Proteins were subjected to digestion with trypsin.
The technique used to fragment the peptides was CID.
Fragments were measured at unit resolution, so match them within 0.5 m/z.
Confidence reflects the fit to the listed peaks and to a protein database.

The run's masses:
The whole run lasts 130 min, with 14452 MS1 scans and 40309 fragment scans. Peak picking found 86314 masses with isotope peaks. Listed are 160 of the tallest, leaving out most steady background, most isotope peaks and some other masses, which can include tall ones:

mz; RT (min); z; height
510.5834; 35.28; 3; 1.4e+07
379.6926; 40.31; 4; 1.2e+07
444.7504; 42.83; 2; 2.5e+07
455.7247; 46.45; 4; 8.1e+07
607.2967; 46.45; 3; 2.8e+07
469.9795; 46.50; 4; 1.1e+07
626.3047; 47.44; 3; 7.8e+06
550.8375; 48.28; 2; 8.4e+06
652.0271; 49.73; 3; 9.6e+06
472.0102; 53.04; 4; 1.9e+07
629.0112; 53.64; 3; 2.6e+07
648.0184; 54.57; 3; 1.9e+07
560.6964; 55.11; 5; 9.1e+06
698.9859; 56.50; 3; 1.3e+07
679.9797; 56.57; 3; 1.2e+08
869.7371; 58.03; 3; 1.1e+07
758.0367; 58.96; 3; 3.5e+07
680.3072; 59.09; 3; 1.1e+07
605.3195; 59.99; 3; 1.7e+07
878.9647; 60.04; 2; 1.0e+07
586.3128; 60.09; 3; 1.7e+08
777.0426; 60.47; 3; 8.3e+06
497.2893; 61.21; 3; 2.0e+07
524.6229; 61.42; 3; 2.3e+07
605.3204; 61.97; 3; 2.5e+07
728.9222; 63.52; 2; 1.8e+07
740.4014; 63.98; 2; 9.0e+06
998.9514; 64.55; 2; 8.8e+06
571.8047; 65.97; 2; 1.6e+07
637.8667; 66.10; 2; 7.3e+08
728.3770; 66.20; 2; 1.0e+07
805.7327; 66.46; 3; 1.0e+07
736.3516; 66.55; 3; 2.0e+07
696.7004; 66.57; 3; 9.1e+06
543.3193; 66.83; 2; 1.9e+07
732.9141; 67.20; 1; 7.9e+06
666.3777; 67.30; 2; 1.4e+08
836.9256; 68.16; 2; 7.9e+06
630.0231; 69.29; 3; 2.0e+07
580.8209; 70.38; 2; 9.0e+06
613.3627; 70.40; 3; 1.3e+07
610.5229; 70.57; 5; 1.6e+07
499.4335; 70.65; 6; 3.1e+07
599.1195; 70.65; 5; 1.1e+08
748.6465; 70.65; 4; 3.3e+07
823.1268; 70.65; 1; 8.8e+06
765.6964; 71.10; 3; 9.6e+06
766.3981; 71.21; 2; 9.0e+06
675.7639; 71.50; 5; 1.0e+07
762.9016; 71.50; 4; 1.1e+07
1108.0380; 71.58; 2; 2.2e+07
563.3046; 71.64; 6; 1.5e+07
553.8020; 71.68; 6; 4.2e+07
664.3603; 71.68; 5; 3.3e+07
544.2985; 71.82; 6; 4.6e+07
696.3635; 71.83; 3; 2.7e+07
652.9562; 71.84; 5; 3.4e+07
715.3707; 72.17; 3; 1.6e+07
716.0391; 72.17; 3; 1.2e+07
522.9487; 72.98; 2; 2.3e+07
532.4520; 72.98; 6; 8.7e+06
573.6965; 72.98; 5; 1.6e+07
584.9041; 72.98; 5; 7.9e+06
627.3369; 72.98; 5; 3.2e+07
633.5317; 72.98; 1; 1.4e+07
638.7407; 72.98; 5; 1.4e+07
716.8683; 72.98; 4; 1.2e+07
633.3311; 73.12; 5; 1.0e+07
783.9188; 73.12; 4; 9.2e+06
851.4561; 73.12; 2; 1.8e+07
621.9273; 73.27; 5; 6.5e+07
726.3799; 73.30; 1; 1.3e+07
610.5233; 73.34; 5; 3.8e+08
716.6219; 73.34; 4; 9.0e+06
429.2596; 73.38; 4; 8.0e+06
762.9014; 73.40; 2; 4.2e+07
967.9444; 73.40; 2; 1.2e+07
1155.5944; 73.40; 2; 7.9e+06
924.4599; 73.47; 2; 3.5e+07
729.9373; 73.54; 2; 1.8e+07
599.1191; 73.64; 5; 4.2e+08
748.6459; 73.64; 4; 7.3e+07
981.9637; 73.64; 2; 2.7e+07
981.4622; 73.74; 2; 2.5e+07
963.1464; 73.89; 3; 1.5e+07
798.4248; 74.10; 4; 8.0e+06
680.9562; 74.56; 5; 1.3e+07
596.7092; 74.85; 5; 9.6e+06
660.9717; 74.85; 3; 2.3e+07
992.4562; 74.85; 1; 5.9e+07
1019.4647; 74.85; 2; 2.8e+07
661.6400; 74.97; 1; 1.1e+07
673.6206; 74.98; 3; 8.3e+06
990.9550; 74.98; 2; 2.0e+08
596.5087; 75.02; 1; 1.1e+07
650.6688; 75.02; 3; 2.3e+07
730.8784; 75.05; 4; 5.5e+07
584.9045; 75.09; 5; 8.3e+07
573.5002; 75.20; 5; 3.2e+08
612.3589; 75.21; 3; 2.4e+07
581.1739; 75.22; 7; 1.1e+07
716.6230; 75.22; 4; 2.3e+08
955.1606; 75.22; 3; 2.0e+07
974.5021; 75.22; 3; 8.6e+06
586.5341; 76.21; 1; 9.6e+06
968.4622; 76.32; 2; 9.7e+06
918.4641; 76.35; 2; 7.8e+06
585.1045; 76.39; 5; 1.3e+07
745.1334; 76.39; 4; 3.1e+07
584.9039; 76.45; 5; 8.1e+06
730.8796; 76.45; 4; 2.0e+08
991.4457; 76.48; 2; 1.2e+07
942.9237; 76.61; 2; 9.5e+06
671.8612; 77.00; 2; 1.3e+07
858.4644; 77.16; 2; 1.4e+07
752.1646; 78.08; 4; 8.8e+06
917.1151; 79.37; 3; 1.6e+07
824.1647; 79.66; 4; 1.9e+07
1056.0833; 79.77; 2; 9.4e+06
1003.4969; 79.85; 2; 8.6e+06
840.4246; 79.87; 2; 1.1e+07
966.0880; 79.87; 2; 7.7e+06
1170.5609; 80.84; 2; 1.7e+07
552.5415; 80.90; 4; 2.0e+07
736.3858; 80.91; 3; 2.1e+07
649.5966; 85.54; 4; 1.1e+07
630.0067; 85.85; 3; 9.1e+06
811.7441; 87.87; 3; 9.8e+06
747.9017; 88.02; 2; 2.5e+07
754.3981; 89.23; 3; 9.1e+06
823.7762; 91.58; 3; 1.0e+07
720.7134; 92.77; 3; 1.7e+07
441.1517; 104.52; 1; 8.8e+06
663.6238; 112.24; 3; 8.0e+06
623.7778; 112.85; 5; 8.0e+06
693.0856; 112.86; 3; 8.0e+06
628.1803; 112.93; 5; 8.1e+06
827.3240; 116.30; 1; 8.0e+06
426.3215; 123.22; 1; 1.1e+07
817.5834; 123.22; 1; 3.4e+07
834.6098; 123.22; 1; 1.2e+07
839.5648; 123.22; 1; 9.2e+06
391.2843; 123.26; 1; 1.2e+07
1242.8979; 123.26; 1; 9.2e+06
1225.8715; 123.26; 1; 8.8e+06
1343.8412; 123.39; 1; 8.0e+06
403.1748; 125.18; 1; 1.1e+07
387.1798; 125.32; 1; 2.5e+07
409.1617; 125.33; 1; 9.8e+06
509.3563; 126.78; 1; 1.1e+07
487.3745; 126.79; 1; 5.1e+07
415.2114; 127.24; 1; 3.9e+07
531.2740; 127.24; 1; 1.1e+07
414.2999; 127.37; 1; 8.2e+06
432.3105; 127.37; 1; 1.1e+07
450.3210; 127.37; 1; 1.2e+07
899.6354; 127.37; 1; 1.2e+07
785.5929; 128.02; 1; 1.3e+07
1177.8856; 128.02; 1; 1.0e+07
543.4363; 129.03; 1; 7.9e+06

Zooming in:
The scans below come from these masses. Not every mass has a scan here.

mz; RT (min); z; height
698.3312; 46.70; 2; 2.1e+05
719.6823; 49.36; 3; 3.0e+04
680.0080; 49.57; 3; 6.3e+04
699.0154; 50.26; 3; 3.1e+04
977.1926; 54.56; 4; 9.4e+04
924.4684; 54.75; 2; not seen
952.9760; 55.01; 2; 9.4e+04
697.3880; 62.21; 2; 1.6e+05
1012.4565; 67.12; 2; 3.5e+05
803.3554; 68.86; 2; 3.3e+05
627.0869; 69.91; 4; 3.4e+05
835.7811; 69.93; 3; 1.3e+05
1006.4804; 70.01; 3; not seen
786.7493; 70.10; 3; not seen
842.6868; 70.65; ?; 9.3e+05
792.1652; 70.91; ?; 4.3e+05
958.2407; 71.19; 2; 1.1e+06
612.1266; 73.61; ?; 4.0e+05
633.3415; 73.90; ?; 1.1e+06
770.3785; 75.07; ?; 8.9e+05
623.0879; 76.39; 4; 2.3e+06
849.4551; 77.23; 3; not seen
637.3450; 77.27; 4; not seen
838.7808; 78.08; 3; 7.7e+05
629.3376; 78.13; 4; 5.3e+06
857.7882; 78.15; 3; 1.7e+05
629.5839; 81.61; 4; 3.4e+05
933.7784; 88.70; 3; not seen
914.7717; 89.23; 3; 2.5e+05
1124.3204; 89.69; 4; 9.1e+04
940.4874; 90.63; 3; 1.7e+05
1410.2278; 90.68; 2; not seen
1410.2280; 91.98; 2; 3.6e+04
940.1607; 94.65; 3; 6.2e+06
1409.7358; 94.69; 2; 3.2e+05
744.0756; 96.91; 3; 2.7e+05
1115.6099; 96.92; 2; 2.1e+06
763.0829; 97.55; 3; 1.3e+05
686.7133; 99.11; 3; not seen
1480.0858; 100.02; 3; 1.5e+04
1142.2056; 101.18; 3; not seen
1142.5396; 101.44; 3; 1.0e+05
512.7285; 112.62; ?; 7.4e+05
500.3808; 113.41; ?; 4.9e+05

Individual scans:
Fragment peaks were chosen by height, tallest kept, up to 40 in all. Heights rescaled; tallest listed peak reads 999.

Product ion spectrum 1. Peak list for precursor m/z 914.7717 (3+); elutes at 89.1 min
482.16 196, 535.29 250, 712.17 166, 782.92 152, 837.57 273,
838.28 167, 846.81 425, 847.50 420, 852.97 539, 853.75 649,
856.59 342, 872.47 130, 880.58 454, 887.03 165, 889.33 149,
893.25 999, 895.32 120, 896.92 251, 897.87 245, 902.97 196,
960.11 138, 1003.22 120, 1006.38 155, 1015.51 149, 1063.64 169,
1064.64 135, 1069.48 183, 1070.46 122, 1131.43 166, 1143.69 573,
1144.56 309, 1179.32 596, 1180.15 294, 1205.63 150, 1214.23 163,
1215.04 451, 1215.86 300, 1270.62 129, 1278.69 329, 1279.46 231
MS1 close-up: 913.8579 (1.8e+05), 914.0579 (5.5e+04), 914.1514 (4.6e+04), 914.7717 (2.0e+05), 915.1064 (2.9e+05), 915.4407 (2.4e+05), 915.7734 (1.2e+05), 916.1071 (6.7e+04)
Explained peaks:
- y4, 482.16
- y6, 712.17
- y9, 1069.48
- y9++, 535.29
- y14++, 782.92
- y15++, 856.59
- y17++, 1006.38
- y18++, 1063.64
- y19++, 1143.69
- y21++, 1215.04
- y22++, 1278.69
- y22+++, 852.97
- b15++, 837.57
- b20++, 1131.43
- y21-H2O++, 1205.63
- b21++ or y20++, 1179.32
- y9 isotope, 1070.46
Suggested sequence: SVQAAC[+57.0215]DWLFSHVGDPFLDDPLPR
Reliability: fairly confident, 90%

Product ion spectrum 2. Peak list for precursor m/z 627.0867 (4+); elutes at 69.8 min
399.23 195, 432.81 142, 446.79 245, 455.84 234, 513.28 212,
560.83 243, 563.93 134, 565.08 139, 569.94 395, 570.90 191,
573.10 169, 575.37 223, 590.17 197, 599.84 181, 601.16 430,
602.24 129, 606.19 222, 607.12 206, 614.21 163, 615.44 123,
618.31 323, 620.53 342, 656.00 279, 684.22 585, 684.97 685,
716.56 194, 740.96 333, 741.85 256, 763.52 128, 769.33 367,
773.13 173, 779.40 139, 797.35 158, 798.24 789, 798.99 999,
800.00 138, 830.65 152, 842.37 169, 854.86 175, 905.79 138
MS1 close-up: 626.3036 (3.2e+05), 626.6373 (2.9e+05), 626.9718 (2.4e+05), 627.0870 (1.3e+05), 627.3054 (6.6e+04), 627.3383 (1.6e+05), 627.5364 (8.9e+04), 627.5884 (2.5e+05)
Explained peaks:
- y9++, 563.93
- y10++, 620.53
- y11++, 656.00
- y12++, 684.22
- y13++, 740.96
- y14++, 798.24
- y15++, 854.86
- y16++, 905.79
- y20+++, 769.33
- b7, 797.35
- b7++, 399.23
- b8++, 455.84
- b9++, 513.28
- b10++, 569.94
- b7-H2O, 779.40
Suggested sequence: SIRLPETIDLGALYLSM[+15.9949]KDPEK
Reliability: confident, 99%

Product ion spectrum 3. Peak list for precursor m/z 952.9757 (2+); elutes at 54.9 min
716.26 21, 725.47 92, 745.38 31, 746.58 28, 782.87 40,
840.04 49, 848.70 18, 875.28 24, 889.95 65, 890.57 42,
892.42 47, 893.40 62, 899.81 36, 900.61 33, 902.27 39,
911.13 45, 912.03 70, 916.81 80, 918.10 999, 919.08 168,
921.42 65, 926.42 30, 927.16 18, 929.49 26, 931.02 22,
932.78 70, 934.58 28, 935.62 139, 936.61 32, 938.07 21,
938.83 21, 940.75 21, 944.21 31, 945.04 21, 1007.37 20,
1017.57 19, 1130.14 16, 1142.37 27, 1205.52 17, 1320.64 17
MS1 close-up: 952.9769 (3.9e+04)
Explained peaks:
- y6, 745.38
- y7, 892.42
- y12++, 725.47
- b10-H2O, 1142.37
Suggested sequence: [+57.0215]-GLIDEANQDFTNRINK
Reliability: doubtful, 35%
Other possibilities: something else - leaning, 65%

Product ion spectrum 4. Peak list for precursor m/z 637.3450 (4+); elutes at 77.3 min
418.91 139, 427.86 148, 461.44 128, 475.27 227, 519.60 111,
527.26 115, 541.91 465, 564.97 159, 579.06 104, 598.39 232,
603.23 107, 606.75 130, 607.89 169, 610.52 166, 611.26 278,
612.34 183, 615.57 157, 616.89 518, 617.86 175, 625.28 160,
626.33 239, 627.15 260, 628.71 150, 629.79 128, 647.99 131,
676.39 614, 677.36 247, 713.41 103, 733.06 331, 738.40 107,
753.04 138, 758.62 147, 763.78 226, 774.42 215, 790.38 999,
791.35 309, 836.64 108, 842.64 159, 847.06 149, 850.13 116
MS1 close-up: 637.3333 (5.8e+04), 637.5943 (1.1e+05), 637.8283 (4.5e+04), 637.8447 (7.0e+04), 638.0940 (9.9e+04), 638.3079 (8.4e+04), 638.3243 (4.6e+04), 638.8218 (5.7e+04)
Explained peaks:
- y11++, 647.99
- y12++, 676.39
- y13++, 733.06
- y14++, 790.38
- y15++, 847.06
- b4, 527.26
- b7++, 427.86
- b9++, 541.91
- b11++, 627.15
- b10++ or y5-H2O, 598.39
Suggested sequence: [+57.0215]-SIRLPETIDLGALYLSMKDPEK
Reliability: doubtful, 30%
Other possibilities: something else - leaning, 70%

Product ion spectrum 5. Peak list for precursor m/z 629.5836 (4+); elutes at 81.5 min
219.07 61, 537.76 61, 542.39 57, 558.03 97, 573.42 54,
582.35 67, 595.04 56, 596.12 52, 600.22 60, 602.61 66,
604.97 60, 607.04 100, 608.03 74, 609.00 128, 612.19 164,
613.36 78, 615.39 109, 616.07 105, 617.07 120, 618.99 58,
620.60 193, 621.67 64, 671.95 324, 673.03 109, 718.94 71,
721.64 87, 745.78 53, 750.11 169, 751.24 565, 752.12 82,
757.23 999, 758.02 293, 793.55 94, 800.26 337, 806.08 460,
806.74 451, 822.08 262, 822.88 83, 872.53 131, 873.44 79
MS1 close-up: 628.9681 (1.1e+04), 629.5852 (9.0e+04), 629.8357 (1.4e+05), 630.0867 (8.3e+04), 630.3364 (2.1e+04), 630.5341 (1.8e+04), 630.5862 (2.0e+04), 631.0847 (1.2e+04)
Explained peaks:
- y9++, 558.03
- y10++, 615.39
- y11++, 671.95
- y12++, 721.64
- y13++, 750.11
- y14++, 793.55
- y15++, 822.08
- y16++, 872.53
- y19+++, 718.94
- y20+++, 757.23
- y21+++, 806.08
- b10++, 537.76
- a2, 219.07
Suggested sequence: VFN[+0.9840]HC[+57.0215]LTGSGVIDWLVSNKLVR
Reliability: fairly confident, 90%

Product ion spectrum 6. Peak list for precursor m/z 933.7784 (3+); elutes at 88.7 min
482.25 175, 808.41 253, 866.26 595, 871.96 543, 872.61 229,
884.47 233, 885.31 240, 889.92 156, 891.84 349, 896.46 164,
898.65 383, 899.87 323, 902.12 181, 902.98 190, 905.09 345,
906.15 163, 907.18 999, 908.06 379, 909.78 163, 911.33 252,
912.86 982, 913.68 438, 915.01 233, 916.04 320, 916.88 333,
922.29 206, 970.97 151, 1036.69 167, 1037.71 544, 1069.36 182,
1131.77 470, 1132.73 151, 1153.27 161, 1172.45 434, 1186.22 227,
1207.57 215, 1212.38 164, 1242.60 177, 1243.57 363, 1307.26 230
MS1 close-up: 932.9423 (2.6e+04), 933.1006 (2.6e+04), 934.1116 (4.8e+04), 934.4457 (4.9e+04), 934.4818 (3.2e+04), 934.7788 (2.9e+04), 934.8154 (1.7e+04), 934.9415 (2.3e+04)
Explained peaks:
- y4, 482.25
- y9, 1069.36
- y15++, 885.31
- y19++, 1172.45
- y20++, 1207.57
- y21++, 1243.57
- y22++, 1307.26
- y22+++, 871.96
- y23+++, 905.09
- b15++, 866.26
- b14++ or y7-NH3, 808.41
Suggested sequence: SVQAAC[+57.0215]DWLFSH[+57.0215]VGDPFLDDPLPR
Reliability: doubtful, 20%
Other possibilities: SVQAAC[+57.0215]D[+57.0215]WLFSHVGDPFLDDPLPR - doubtful, 10%; something else - leaning, 70%
The doubt is over which residue is modified.

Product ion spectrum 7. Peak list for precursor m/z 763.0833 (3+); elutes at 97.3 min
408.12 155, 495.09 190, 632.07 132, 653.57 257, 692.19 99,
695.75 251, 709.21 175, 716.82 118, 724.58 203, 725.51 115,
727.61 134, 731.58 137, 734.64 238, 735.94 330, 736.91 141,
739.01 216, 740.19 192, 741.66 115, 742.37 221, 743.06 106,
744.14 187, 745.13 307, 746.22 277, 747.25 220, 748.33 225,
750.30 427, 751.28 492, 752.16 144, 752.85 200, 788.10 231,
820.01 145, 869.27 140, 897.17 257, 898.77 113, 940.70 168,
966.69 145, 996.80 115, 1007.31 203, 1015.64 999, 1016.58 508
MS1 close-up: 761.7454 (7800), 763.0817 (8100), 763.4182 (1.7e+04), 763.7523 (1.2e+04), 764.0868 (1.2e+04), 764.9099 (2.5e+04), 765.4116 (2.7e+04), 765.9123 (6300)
Explained peaks:
- y3, 408.12
- y4, 495.09
- y6, 709.21
- y12++, 653.57
- y14++, 745.13
- y19++, 1015.64
- b8, 869.27
- b17++, 897.17
- b18++, 940.70
- y6-NH3, 692.19
Suggested sequence: [+57.0215]-SLPSLGWALPALTTLDVSFNK
Reliability: doubtful, 35%
Other possibilities: something else - leaning, 65%

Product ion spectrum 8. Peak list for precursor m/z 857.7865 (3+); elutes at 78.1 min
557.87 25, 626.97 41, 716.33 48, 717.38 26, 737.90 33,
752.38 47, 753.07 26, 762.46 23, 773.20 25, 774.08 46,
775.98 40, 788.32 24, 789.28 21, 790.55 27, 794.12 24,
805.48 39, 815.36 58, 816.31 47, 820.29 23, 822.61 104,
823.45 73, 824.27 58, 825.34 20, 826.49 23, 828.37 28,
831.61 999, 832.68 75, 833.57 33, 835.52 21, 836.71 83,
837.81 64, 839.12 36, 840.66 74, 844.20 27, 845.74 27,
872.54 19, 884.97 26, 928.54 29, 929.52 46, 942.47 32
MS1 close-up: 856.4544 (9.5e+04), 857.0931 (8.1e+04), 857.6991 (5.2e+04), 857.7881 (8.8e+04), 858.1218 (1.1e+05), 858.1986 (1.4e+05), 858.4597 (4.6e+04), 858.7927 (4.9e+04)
Explained peaks:
- y6, 716.33
- b6, 828.37
- b14++, 822.61
- y6 isotope, 717.38
Suggested sequence: [+57.0215]-VFNHC[+57.0215]LTGSGVIDWLVSNKLVR
Reliability: doubtful, 25%
Other possibilities: VFNH[+57.0215]C[+57.0215]LTGSGVIDWLVSNKLVR - doubtful, 10%; something else - leaning, 65%
The doubt is over which residue is modified.

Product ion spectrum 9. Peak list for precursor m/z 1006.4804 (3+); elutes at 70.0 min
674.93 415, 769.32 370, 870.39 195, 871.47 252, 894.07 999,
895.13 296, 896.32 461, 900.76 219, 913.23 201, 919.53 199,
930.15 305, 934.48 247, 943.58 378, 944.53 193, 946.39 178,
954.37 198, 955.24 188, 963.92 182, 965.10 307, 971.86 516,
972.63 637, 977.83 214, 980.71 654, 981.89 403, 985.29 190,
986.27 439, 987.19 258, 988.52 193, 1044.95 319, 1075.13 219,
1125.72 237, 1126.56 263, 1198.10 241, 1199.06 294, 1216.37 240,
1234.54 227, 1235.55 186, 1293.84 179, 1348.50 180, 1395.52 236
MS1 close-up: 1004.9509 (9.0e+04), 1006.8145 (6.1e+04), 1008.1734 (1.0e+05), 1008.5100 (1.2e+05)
Explained peaks:
- y7, 769.32
- y8, 870.39
- y18++, 1044.95
- y19++, 1125.72
- y21++, 1198.10
- y25+++, 963.92
- b8 or y24+++, 930.15
Suggested sequence: [+57.0215]-ATFM[+15.9949]VGSYGPRPEEYEFLTPVEEAPK
Reliability: doubtful, 35%
Other possibilities: something else - leaning, 65%

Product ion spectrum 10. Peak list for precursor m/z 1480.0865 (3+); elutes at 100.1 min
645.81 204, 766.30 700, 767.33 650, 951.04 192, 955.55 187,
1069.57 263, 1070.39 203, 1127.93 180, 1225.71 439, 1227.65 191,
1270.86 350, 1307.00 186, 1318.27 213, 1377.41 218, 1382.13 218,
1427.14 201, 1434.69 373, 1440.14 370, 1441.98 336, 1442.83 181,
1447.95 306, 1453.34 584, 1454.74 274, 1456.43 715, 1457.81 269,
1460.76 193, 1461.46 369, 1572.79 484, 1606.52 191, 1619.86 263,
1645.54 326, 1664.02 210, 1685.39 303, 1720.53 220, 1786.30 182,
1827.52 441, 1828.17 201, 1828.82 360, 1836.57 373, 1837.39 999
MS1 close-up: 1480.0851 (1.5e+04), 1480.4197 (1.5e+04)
Explained peaks:
- y7, 766.30
- b8, 955.55
- b9, 1069.57
- b23++, 1307.00
- b31++, 1720.53
- b32++, 1786.30
- b33++, 1836.57
- b33-H2O++, 1827.52
- a13, 1454.74
- b26-NH3++ or b26-H2O++, 1427.14
- b9 isotope, 1070.39
Suggested sequence: THLYTLILNPDNSFEILVDQSVVNSGNLLNDMTPPVNPSR at M+1
Reliability: tentative, 40%
Other possibilities: something else - tentative, 60%

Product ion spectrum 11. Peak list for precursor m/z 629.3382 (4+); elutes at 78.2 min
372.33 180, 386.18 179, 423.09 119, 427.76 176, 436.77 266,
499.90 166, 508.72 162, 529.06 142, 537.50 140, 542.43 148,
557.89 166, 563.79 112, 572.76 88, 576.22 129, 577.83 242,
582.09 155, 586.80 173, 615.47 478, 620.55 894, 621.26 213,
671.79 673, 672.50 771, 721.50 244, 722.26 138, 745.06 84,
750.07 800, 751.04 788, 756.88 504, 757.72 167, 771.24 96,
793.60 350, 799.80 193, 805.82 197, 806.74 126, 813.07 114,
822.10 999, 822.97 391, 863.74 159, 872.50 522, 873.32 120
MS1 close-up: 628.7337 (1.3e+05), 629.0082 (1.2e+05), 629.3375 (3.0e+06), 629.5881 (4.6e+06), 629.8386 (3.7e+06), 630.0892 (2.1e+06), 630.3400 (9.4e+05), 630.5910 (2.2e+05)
Compared with scan 5, this peptide measures about 0.98 Da lighter. The peaks in common include scan 5's y9++, y10++, y11++, y12++, y13++, y14++, y15++ and y20+++.
Explained peaks:
- y9++, 557.89
- y10++, 615.47
- y11++, 671.79
- y12++, 721.50
- y13++, 750.07
- y14++, 793.60
- y15++, 822.10
- y20+++, 756.88
- b6, 771.24
- b6++, 386.18
- b7++, 436.77
- b9++, 508.72
- b10++, 537.50
- b11++, 586.80
- b7 or y16++, 872.50
Suggested sequence: VFNHC[+57.0215]LTGSGVIDWLVSNKLVR
Reliability: confident, 99%

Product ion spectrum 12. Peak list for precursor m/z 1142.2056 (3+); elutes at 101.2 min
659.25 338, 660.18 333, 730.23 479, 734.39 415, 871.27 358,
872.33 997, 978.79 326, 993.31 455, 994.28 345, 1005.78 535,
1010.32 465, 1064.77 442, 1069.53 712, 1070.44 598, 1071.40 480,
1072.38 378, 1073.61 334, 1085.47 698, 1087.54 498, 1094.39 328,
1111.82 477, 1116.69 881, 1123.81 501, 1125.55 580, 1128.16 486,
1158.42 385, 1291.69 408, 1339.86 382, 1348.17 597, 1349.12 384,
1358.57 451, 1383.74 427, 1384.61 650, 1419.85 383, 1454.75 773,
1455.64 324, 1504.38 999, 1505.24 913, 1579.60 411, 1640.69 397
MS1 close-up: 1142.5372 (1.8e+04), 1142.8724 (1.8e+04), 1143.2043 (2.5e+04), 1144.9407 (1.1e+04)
Explained peaks:
- y7, 659.25
- y8, 730.23
- y11, 1087.54
- y12, 1158.42
- y14, 1358.57
- b9, 993.31
- b10, 1094.39
- b20++, 1069.53
- b24++, 1291.69
- b25++, 1348.17
- b26++, 1383.74
- b28++, 1454.75
- b29++, 1504.38
- b9 isotope, 994.28
Suggested sequence: NPAPC[+57.0215]QDPITGENLASC[+57.0215]LQAEAEDIAAAVEAAK
Reliability: tentative, 60%
Other possibilities: something else - tentative, 40%

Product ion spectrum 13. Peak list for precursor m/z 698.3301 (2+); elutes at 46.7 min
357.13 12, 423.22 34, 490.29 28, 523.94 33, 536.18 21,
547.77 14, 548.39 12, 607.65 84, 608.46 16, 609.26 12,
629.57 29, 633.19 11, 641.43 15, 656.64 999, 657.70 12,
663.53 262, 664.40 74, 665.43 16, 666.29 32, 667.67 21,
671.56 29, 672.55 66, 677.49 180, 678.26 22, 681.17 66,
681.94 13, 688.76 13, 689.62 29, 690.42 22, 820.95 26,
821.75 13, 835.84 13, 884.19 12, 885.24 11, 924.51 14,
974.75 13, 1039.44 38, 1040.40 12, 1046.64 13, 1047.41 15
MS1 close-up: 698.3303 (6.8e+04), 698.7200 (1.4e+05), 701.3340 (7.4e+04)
Explained peaks:
- y3, 423.22
- y4, 536.18
- y8, 1039.44
- y8 isotope, 1040.40
Suggested sequence: NNQDC[+57.0215]VEIYIK
Reliability: fairly confident, 90%

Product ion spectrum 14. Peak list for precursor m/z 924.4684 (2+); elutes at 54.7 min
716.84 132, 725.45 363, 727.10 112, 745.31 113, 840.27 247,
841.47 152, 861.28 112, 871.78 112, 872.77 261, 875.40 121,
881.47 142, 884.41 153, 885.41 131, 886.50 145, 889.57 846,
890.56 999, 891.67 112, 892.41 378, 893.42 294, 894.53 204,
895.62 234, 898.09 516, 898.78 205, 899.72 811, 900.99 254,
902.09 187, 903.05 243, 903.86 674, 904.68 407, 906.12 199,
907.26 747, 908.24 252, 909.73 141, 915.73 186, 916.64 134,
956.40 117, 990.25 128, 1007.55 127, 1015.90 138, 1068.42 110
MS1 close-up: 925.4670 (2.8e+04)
Explained peaks:
- y6, 745.31
- y7, 892.41
- y8, 1007.55
- y12++, 725.45
- b9, 956.40
- precursor-H2O++, 915.73
Suggested sequence: GLIDEANQDFTNRINK
Reliability: fairly confident, 90%

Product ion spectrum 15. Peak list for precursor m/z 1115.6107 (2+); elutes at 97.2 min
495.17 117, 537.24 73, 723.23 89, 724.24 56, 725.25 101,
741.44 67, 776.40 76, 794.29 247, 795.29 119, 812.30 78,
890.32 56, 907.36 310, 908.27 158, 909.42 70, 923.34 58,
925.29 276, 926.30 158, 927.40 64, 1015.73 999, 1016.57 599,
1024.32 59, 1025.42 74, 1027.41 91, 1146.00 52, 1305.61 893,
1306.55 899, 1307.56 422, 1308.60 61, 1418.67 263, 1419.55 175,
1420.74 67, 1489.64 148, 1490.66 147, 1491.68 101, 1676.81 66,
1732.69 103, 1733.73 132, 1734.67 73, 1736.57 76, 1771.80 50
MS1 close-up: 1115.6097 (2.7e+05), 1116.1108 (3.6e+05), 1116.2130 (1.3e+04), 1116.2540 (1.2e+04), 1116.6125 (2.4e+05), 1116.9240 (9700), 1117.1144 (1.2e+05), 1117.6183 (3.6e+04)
Explained peaks:
- y4, 495.17
- y8, 923.34
- y9, 1024.32
- y12, 1305.61
- y13, 1418.67
- y14, 1489.64
- y16, 1732.69
- y19++, 1015.73
- b7, 741.44
- b8, 812.30
- b9, 925.29
- b6-H2O, 537.24
- b7-H2O, 723.23
- b8-H2O, 794.29
- b9-H2O, 907.36
- b8-H2O isotope, 795.29
- b9-H2O isotope, 908.27
- b9 isotope, 926.30
- y12 isotope, 1306.55
- y13 isotope, 1419.55
- y14 isotope, 1490.66
- y16 isotope, 1733.73
Suggested sequence: SLPSLGWALPALTTLDVSFNK
Reliability: fairly confident, 90%

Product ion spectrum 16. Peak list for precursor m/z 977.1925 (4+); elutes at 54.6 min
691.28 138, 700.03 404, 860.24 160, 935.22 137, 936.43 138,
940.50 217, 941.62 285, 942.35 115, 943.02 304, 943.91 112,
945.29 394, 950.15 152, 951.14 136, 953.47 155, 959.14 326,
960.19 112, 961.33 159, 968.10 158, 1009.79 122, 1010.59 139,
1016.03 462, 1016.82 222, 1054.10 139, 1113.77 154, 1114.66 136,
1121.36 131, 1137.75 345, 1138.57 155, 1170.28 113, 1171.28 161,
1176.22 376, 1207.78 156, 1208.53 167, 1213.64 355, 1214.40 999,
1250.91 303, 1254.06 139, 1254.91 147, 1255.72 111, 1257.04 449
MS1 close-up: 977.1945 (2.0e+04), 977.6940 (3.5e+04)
Explained peaks:
- y8, 961.33
- y12++, 700.03
- y16++, 935.22
- y20++, 1113.77
- y21++, 1171.28
- y27+++, 1016.03
- y30+++, 1137.75
- y31+++, 1176.22
- y32+++, 1213.64
- b7, 860.24
- b22++, 1254.06
Suggested sequence: HEIDSYDDRFQSADATGQELLDGNHEASEEIREK at M+1
Reliability: leaning, 75%
Other possibilities: something else - doubtful, 25%

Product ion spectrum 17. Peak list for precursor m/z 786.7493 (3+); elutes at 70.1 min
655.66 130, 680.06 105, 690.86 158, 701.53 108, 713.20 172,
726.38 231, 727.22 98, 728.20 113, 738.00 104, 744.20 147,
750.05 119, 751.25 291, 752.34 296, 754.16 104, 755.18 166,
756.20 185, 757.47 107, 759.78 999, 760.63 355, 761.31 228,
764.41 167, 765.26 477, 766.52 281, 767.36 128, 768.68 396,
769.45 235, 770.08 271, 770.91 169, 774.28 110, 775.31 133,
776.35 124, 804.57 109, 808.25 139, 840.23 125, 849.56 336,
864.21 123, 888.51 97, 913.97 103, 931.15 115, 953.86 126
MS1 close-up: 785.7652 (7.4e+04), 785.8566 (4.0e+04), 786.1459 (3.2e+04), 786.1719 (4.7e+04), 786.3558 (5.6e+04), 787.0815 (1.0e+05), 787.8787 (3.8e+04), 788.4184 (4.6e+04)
Explained peaks:
- y7, 751.25
- b13++, 690.86
- b14++, 726.38
- b16++, 804.57
- b17++, 840.23
Suggested sequence: [+57.0215]-RLAPITSDPTEAAAVGAVEASFK
Reliability: doubtful, 35%
Other possibilities: something else - leaning, 65%

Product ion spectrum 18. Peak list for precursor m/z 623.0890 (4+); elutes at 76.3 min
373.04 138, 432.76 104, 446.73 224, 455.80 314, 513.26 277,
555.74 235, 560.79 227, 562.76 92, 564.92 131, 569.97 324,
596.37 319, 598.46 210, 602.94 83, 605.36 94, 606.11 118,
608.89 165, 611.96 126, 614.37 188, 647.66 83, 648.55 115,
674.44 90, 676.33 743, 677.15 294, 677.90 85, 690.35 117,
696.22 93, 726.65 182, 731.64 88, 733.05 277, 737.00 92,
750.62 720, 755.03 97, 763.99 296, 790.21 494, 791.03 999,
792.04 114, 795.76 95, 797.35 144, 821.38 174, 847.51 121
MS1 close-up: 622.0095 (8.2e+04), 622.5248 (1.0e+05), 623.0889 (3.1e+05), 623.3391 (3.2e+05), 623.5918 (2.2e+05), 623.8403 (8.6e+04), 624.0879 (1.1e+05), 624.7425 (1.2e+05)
Compared with scan 2, the neutral mass is about 15.99 Da lighter. The peaks in common include scan 2's b7, b8++, b9++ and b10++. Moved by the same mass, divided by the ion's charge: scan 2's y12++ to 676.33, y13++ to 733.05, y14++ to 790.21.
Explained peaks:
- y3, 373.04
- y12++, 676.33
- y13++, 733.05
- y14++, 790.21
- b7, 797.35
- b8++, 455.80
- b9++, 513.26
- b10++, 569.97
- b13++, 690.35
Suggested sequence: SIRLPETIDLGALYLSMKDPEK
Reliability: confident, 99%

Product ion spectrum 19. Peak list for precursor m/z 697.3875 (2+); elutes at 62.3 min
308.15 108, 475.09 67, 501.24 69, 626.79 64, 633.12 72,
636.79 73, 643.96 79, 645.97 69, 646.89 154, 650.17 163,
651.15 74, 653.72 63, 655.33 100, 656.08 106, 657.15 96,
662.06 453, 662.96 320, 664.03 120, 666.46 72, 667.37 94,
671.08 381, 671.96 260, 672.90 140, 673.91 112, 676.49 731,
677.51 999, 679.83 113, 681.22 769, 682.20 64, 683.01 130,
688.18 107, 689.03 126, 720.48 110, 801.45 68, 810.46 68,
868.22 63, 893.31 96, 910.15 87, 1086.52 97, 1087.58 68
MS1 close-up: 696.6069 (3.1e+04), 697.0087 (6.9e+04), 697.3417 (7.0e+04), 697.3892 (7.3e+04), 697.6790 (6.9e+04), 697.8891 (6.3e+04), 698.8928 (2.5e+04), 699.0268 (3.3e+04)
Explained peaks: -
Suggested sequence: no peptide assigned

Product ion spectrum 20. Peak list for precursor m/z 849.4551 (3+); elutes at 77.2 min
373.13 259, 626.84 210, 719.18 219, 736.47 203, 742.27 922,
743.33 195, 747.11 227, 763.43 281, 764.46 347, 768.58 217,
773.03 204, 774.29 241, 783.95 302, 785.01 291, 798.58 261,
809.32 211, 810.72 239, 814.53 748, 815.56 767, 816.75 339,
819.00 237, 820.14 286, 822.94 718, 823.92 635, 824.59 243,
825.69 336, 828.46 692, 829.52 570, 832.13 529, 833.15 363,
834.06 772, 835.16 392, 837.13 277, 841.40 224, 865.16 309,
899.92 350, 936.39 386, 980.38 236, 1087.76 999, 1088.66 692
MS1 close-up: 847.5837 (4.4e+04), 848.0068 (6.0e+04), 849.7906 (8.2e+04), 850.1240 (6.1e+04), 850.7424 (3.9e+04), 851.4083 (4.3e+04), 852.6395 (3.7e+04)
Explained peaks:
- y3, 373.13
- b11++, 626.84
- b13++, 719.18
- b19++, 1087.76
- b6-NH3, 736.47
Suggested sequence: [+57.0215]-SIRLPETIDLGALYLSMKDPEK
Reliability: doubtful, 25%
Other possibilities: RGDDSRPGPWRPLVKPGGWREK - doubtful, 10%; SIRLPETID[+57.0215]LGALYLSMKDPEK - doubtful, 5%; something else - tentative, 60%

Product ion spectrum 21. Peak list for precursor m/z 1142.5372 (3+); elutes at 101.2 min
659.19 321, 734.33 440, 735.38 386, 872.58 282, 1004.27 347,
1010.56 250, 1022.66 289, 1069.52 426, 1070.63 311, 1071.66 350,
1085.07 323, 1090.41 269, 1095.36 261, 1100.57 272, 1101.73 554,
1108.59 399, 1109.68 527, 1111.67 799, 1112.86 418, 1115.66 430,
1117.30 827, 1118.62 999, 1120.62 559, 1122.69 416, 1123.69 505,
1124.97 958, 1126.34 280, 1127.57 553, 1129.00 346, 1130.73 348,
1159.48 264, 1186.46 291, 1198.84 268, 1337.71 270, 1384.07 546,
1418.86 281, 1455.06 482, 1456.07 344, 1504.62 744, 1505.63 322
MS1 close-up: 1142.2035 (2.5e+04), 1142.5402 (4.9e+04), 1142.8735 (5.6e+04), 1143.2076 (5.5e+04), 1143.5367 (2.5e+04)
Explained peaks:
- y7, 659.19
- b20++, 1069.52
- b26++, 1384.07
- b27++, 1418.86
- b28++, 1455.06
- b29++, 1504.62
Suggested sequence: NPAPC[+57.0215]QDPITGENLASC[+57.0215]LQAEAEDIAAAVEAAK at M+1
Reliability: doubtful, 30%
Other possibilities: N[+0.9840]PAPC[+57.0215]QDPITGENLASC[+57.0215]LQAEAEDIAAAVEAAK - doubtful, 5%; something else - leaning, 65%

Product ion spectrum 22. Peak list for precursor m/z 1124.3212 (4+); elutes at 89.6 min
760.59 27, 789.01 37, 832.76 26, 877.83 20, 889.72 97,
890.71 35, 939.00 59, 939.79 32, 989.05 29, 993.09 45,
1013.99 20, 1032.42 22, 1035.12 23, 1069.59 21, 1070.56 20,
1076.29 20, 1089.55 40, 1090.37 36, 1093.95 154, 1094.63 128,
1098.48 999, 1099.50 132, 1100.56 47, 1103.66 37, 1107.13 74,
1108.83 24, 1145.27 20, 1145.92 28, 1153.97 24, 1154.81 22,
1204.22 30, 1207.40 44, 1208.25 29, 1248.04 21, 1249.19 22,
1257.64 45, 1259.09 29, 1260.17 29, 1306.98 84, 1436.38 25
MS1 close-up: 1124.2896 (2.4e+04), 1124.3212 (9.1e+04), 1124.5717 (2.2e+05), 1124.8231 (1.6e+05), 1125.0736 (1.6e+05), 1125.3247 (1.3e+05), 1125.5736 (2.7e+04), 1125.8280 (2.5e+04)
Explained peaks: -
Suggested sequence: unidentified

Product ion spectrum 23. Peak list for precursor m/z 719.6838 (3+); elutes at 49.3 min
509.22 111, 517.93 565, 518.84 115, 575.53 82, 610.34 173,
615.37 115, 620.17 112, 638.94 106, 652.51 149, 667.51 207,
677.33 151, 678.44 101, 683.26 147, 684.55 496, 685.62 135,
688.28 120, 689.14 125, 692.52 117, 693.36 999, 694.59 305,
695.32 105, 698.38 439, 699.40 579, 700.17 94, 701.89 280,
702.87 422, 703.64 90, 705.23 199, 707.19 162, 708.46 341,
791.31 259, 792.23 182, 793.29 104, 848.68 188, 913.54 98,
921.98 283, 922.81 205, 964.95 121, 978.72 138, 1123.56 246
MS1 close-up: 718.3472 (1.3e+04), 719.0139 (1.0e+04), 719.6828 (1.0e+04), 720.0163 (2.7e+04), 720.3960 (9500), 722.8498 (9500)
Explained peaks:
- y6, 677.33
- y9++, 517.93
- y10++, 575.53
- y13++, 791.31
- y14++, 848.68
- y15++, 921.98
- y16++, 978.72
- b9, 1123.56
- b11++, 683.26
- b6-NH3, 707.19
- b10-H2O++, 610.34
Suggested sequence: NSLFDFQRN[+0.9840]NKDSNSLTR
Reliability: tentative, 45%
Other possibilities: NSLFDFQ[+0.9840]RNNKDSNSLTR - doubtful, 20%; NSLFDFQRNN[+0.9840]KDSNSLTR - doubtful, 15%; something else - doubtful, 20%
The doubt is over which residue is modified.

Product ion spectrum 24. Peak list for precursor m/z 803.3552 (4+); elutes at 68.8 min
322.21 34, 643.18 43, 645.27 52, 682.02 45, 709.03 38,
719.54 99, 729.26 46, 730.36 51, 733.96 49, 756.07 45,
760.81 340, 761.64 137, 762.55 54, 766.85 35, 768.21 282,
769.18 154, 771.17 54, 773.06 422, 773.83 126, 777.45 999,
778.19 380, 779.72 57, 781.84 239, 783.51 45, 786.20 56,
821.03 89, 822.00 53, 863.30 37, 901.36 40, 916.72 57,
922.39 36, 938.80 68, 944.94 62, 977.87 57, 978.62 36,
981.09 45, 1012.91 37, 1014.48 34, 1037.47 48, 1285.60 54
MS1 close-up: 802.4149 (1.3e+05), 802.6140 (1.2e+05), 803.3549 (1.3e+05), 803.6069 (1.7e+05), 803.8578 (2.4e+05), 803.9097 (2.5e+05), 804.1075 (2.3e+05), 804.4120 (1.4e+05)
Explained peaks: -
Suggested sequence: unknown

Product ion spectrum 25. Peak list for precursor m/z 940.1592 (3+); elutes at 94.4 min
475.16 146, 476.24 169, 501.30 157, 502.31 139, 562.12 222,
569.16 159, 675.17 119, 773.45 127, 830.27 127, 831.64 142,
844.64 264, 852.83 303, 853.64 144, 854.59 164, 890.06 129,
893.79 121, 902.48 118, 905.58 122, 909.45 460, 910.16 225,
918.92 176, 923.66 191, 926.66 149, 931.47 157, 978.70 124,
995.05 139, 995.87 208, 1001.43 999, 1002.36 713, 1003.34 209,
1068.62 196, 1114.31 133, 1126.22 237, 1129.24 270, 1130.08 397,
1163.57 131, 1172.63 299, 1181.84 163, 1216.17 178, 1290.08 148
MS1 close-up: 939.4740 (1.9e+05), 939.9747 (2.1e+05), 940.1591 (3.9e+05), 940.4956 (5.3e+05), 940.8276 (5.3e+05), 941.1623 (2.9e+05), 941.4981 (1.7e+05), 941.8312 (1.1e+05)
Explained peaks:
- y4, 475.16
- y5, 562.12
- y6, 675.17
- y9, 1001.43
- y9++, 501.30
- y10, 1114.31
- y17++, 995.05
- y18++, 1068.62
- b5, 569.16
- b7, 830.27
- b14++, 852.83
- b15++, 909.45
- b19++, 1129.24
- b20++, 1172.63
- b21++, 1216.17
- b20-H2O++, 1163.57
- y9 isotope, 1002.36
Suggested sequence: NLEVLNFFNNQIEELPTQISSLQK
Reliability: fairly confident, 90%

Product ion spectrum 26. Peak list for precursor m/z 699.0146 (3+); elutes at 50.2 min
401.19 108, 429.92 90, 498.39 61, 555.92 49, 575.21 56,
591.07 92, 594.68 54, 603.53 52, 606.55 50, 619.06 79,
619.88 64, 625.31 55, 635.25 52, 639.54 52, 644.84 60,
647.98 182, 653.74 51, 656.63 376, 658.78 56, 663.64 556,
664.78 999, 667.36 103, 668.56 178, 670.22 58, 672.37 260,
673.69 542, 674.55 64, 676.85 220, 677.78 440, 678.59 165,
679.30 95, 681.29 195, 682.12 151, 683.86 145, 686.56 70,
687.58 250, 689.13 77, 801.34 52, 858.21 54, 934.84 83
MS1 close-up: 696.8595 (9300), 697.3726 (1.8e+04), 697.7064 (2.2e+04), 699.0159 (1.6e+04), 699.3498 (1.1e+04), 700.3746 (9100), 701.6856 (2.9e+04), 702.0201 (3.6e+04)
Explained peaks: -
Suggested sequence: unassigned

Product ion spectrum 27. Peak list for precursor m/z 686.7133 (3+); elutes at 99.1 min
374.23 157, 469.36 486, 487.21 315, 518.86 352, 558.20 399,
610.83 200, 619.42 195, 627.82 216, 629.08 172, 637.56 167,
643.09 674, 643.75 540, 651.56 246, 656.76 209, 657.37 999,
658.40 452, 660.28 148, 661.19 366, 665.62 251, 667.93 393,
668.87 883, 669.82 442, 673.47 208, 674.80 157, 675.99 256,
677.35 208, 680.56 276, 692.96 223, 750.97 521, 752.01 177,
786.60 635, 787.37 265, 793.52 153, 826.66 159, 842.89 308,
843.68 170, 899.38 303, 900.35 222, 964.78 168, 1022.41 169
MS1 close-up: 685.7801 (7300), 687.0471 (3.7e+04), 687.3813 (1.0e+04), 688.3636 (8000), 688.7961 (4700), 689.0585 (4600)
Explained peaks:
- y3, 374.23
- y4, 487.21
- y5, 558.20
- y6, 657.37
- y9, 1022.41
- y12++, 674.80
- b9++, 518.86
- b13++, 750.97
- b14++, 786.60
- b15++, 842.89
- b16++, 899.38
- b8++ or y4-H2O, 469.36
- b11-H2O++ or y16-H2O+++, 610.83
- y6 isotope, 658.40
Suggested sequence: [-17.0265]-QVETIRNLVDSYVAIINK
Reliability: confident, 99%

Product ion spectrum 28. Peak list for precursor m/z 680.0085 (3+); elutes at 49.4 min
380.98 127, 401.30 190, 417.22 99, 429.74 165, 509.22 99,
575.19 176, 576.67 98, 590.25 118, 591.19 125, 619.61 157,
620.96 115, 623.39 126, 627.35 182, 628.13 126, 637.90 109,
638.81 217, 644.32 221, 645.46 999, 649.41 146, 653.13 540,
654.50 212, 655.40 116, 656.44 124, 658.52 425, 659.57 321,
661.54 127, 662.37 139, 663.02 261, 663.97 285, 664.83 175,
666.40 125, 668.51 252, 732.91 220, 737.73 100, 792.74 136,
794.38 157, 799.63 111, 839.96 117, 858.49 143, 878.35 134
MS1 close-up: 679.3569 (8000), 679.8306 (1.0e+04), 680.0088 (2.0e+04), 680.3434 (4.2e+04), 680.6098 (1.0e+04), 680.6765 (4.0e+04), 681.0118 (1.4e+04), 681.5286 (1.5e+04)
Explained peaks:
- y4, 417.22
- y6, 575.19
- y8++, 401.30
- y9, 858.49
- y9++, 429.74
- b16++, 839.96
- b5-NH3, 509.22
Suggested sequence: GILNQHQFLEGPEGTGNAR
Reliability: fairly confident, 90%

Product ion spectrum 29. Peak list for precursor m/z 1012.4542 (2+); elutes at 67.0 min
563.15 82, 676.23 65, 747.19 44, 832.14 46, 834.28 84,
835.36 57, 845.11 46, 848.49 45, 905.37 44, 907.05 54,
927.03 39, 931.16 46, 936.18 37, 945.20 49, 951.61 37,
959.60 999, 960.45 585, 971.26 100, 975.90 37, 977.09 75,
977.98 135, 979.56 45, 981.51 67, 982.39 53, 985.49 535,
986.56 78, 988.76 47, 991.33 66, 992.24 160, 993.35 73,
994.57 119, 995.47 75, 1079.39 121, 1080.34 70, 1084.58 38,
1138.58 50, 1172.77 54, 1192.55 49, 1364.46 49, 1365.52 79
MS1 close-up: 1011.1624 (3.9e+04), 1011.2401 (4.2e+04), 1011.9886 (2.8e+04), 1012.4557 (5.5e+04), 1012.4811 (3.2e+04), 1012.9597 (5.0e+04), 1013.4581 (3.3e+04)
Explained peaks:
- y5, 563.15
- y6, 676.23
- y7, 747.19
- y8, 834.28
- y9, 905.37
- y10, 992.24
- y11, 1079.39
- y12, 1192.55
- y14, 1364.46
- b7, 832.14
- b8, 945.20
- y8 isotope, 835.36
- y10 isotope, 993.35
- y11 isotope, 1080.34
Suggested sequence: YFDSFGDLSSASAIM[+15.9949]GN[+0.9840]PK
Reliability: fairly confident, 90%

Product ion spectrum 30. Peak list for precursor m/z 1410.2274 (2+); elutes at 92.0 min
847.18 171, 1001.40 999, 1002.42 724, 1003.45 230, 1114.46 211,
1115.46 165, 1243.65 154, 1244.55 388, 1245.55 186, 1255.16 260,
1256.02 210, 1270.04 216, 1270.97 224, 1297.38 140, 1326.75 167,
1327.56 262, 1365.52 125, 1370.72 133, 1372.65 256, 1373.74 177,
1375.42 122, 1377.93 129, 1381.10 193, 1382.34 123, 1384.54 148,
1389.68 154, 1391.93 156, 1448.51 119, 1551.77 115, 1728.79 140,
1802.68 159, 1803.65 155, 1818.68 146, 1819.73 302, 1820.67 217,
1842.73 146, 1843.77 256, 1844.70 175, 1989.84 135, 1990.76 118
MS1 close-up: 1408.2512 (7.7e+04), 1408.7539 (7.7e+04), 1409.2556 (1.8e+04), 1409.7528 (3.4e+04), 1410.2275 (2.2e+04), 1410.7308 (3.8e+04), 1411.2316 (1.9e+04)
Explained peaks:
- y9, 1001.40
- y10, 1114.46
- y11, 1243.65
- y12, 1372.65
- y15, 1728.79
- y16, 1842.73
- y17, 1989.84
- b15, 1818.68
- y9 isotope, 1002.42
- y10 isotope, 1115.46
- y12 isotope, 1373.74
- y17 isotope, 1990.76
Suggested sequence: NLEVLNFFNN[+0.9840]QIEELPTQISSLQK
Reliability: tentative, 40%
Other possibilities: NLEVLNFFNNQ[+0.9840]IEELPTQISSLQK - doubtful, 25%; NLEVLNFFN[+0.9840]NQIEELPTQISSLQK - doubtful, 10%; something else - doubtful, 25%
The doubt is over which residue is modified.

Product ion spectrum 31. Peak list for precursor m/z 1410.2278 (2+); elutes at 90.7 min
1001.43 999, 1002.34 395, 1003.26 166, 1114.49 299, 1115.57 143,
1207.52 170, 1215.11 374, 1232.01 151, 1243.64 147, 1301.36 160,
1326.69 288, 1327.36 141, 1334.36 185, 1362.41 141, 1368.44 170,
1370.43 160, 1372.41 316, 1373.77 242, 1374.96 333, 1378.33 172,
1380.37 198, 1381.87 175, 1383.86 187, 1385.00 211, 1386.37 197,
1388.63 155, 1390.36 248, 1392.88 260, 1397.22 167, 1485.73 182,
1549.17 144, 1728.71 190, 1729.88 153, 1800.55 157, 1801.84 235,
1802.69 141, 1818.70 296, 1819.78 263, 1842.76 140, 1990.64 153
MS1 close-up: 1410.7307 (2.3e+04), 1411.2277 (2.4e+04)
Explained peaks:
- y9, 1001.43
- y10, 1114.49
- y11, 1243.64
- y12, 1372.41
- y13, 1485.73
- y15, 1728.71
- y16, 1842.76
- y21++, 1232.01
- b11, 1334.36
- b15, 1818.70
- y9 isotope, 1002.34
- y10 isotope, 1115.57
- y15 isotope, 1729.88
- b15 isotope, 1819.78
Suggested sequence: NLEVLNFFNNQ[+0.9840]IEELPTQISSLQK
Reliability: doubtful, 30%
Other possibilities: NLEVLNFFNN[+0.9840]QIEELPTQISSLQK - doubtful, 25%; NLEVLNFFN[+0.9840]NQIEELPTQISSLQK - doubtful, 20%; NLEVLN[+0.9840]FFNNQIEELPTQISSLQK - doubtful, 10%; something else - doubtful, 15%
The doubt is over which residue is modified.

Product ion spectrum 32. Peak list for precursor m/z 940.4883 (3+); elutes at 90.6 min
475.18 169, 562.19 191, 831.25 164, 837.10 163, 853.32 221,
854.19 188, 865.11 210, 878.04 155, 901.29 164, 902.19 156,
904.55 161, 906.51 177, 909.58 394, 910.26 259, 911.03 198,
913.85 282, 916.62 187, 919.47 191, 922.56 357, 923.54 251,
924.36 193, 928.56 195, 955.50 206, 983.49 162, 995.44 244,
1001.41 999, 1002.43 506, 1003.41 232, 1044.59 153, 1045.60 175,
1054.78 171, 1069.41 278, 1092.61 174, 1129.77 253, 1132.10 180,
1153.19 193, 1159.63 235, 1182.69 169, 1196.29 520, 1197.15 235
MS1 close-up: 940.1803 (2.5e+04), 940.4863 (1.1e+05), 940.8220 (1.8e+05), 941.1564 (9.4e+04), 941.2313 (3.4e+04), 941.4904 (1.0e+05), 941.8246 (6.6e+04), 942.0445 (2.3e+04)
Explained peaks:
- y4, 475.18
- y5, 562.19
- y8, 904.55
- y9, 1001.41
- y17++, 995.44
- y18++, 1069.41
- y20++, 1182.69
- b9, 1092.61
- b14++, 853.32
- b15++, 909.58
- b19++, 1129.77
- y9-H2O, 983.49
- y9 isotope, 1002.43
Suggested sequence: NLEVLNFFN[+0.9840]NQIEELPTQISSLQK
Reliability: doubtful, 30%
Other possibilities: NLEVLNFFNN[+0.9840]QIEELPTQISSLQK - doubtful, 20%; NLEVLN[+0.9840]FFNNQIEELPTQISSLQK - doubtful, 10%; NLEVLNFFNNQ[+0.9840]IEELPTQISSLQK - doubtful, 10%; something else - doubtful, 30%
The doubt is over which residue is modified.

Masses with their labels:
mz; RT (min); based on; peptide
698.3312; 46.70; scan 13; NNQDC[+57.0215]VEIYIK
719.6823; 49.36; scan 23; NSLFDFQRN[+0.9840]NKDSNSLTR (only a guess)
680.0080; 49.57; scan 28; GILNQHQFLEGPEGTGNAR
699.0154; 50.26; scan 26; unknown
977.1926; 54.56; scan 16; HEIDSYDDRFQSADATGQELLDGNHEASEEIREK at M+1 (uncertain)
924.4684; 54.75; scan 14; GLIDEANQDFTNRINK
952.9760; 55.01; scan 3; [+57.0215]-GLIDEANQDFTNRINK (only a guess)
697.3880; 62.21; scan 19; unknown
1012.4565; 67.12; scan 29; YFDSFGDLSSASAIM[+15.9949]GN[+0.9840]PK
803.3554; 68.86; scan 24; unknown
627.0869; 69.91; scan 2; SIRLPETIDLGALYLSM[+15.9949]KDPEK
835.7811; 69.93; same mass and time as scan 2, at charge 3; SIRLPETIDLGALYLSM[+15.9949]KDPEK
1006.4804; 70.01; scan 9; [+57.0215]-ATFM[+15.9949]VGSYGPRPEEYEFLTPVEEAPK (only a guess)
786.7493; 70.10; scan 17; [+57.0215]-RLAPITSDPTEAAAVGAVEASFK (only a guess)
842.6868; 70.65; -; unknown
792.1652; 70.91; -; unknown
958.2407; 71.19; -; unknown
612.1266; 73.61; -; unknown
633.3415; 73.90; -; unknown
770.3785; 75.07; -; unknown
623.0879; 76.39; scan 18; SIRLPETIDLGALYLSMKDPEK
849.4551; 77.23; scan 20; [+57.0215]-SIRLPETIDLGALYLSMKDPEK (only a guess)
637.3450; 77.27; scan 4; [+57.0215]-SIRLPETIDLGALYLSMKDPEK (only a guess)
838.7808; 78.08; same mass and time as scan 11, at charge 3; VFNHC[+57.0215]LTGSGVIDWLVSNKLVR
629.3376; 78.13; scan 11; VFNHC[+57.0215]LTGSGVIDWLVSNKLVR
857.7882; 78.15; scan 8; [+57.0215]-VFNHC[+57.0215]LTGSGVIDWLVSNKLVR (only a guess)
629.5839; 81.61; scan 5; VFN[+0.9840]HC[+57.0215]LTGSGVIDWLVSNKLVR
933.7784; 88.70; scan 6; SVQAAC[+57.0215]DWLFSH[+57.0215]VGDPFLDDPLPR (only a guess)
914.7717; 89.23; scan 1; SVQAAC[+57.0215]DWLFSHVGDPFLDDPLPR
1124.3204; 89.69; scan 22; unknown
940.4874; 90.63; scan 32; NLEVLNFFN[+0.9840]NQIEELPTQISSLQK (only a guess)
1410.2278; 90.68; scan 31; NLEVLNFFNNQ[+0.9840]IEELPTQISSLQK (site uncertain)
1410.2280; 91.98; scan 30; NLEVLNFFNN[+0.9840]QIEELPTQISSLQK (only a guess)
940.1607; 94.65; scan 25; NLEVLNFFNNQIEELPTQISSLQK
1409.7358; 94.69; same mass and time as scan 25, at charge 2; NLEVLNFFNNQIEELPTQISSLQK
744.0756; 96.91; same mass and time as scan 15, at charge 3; SLPSLGWALPALTTLDVSFNK
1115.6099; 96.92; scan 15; SLPSLGWALPALTTLDVSFNK
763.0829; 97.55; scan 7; [+57.0215]-SLPSLGWALPALTTLDVSFNK (only a guess)
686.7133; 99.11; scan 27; [-17.0265]-QVETIRNLVDSYVAIINK
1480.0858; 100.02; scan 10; THLYTLILNPDNSFEILVDQSVVNSGNLLNDMTPPVNPSR at M+1 (only a guess)
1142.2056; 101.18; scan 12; NPAPC[+57.0215]QDPITGENLASC[+57.0215]LQAEAEDIAAAVEAAK (uncertain)
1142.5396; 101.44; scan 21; NPAPC[+57.0215]QDPITGENLASC[+57.0215]LQAEAEDIAAAVEAAK at M+1 (only a guess)
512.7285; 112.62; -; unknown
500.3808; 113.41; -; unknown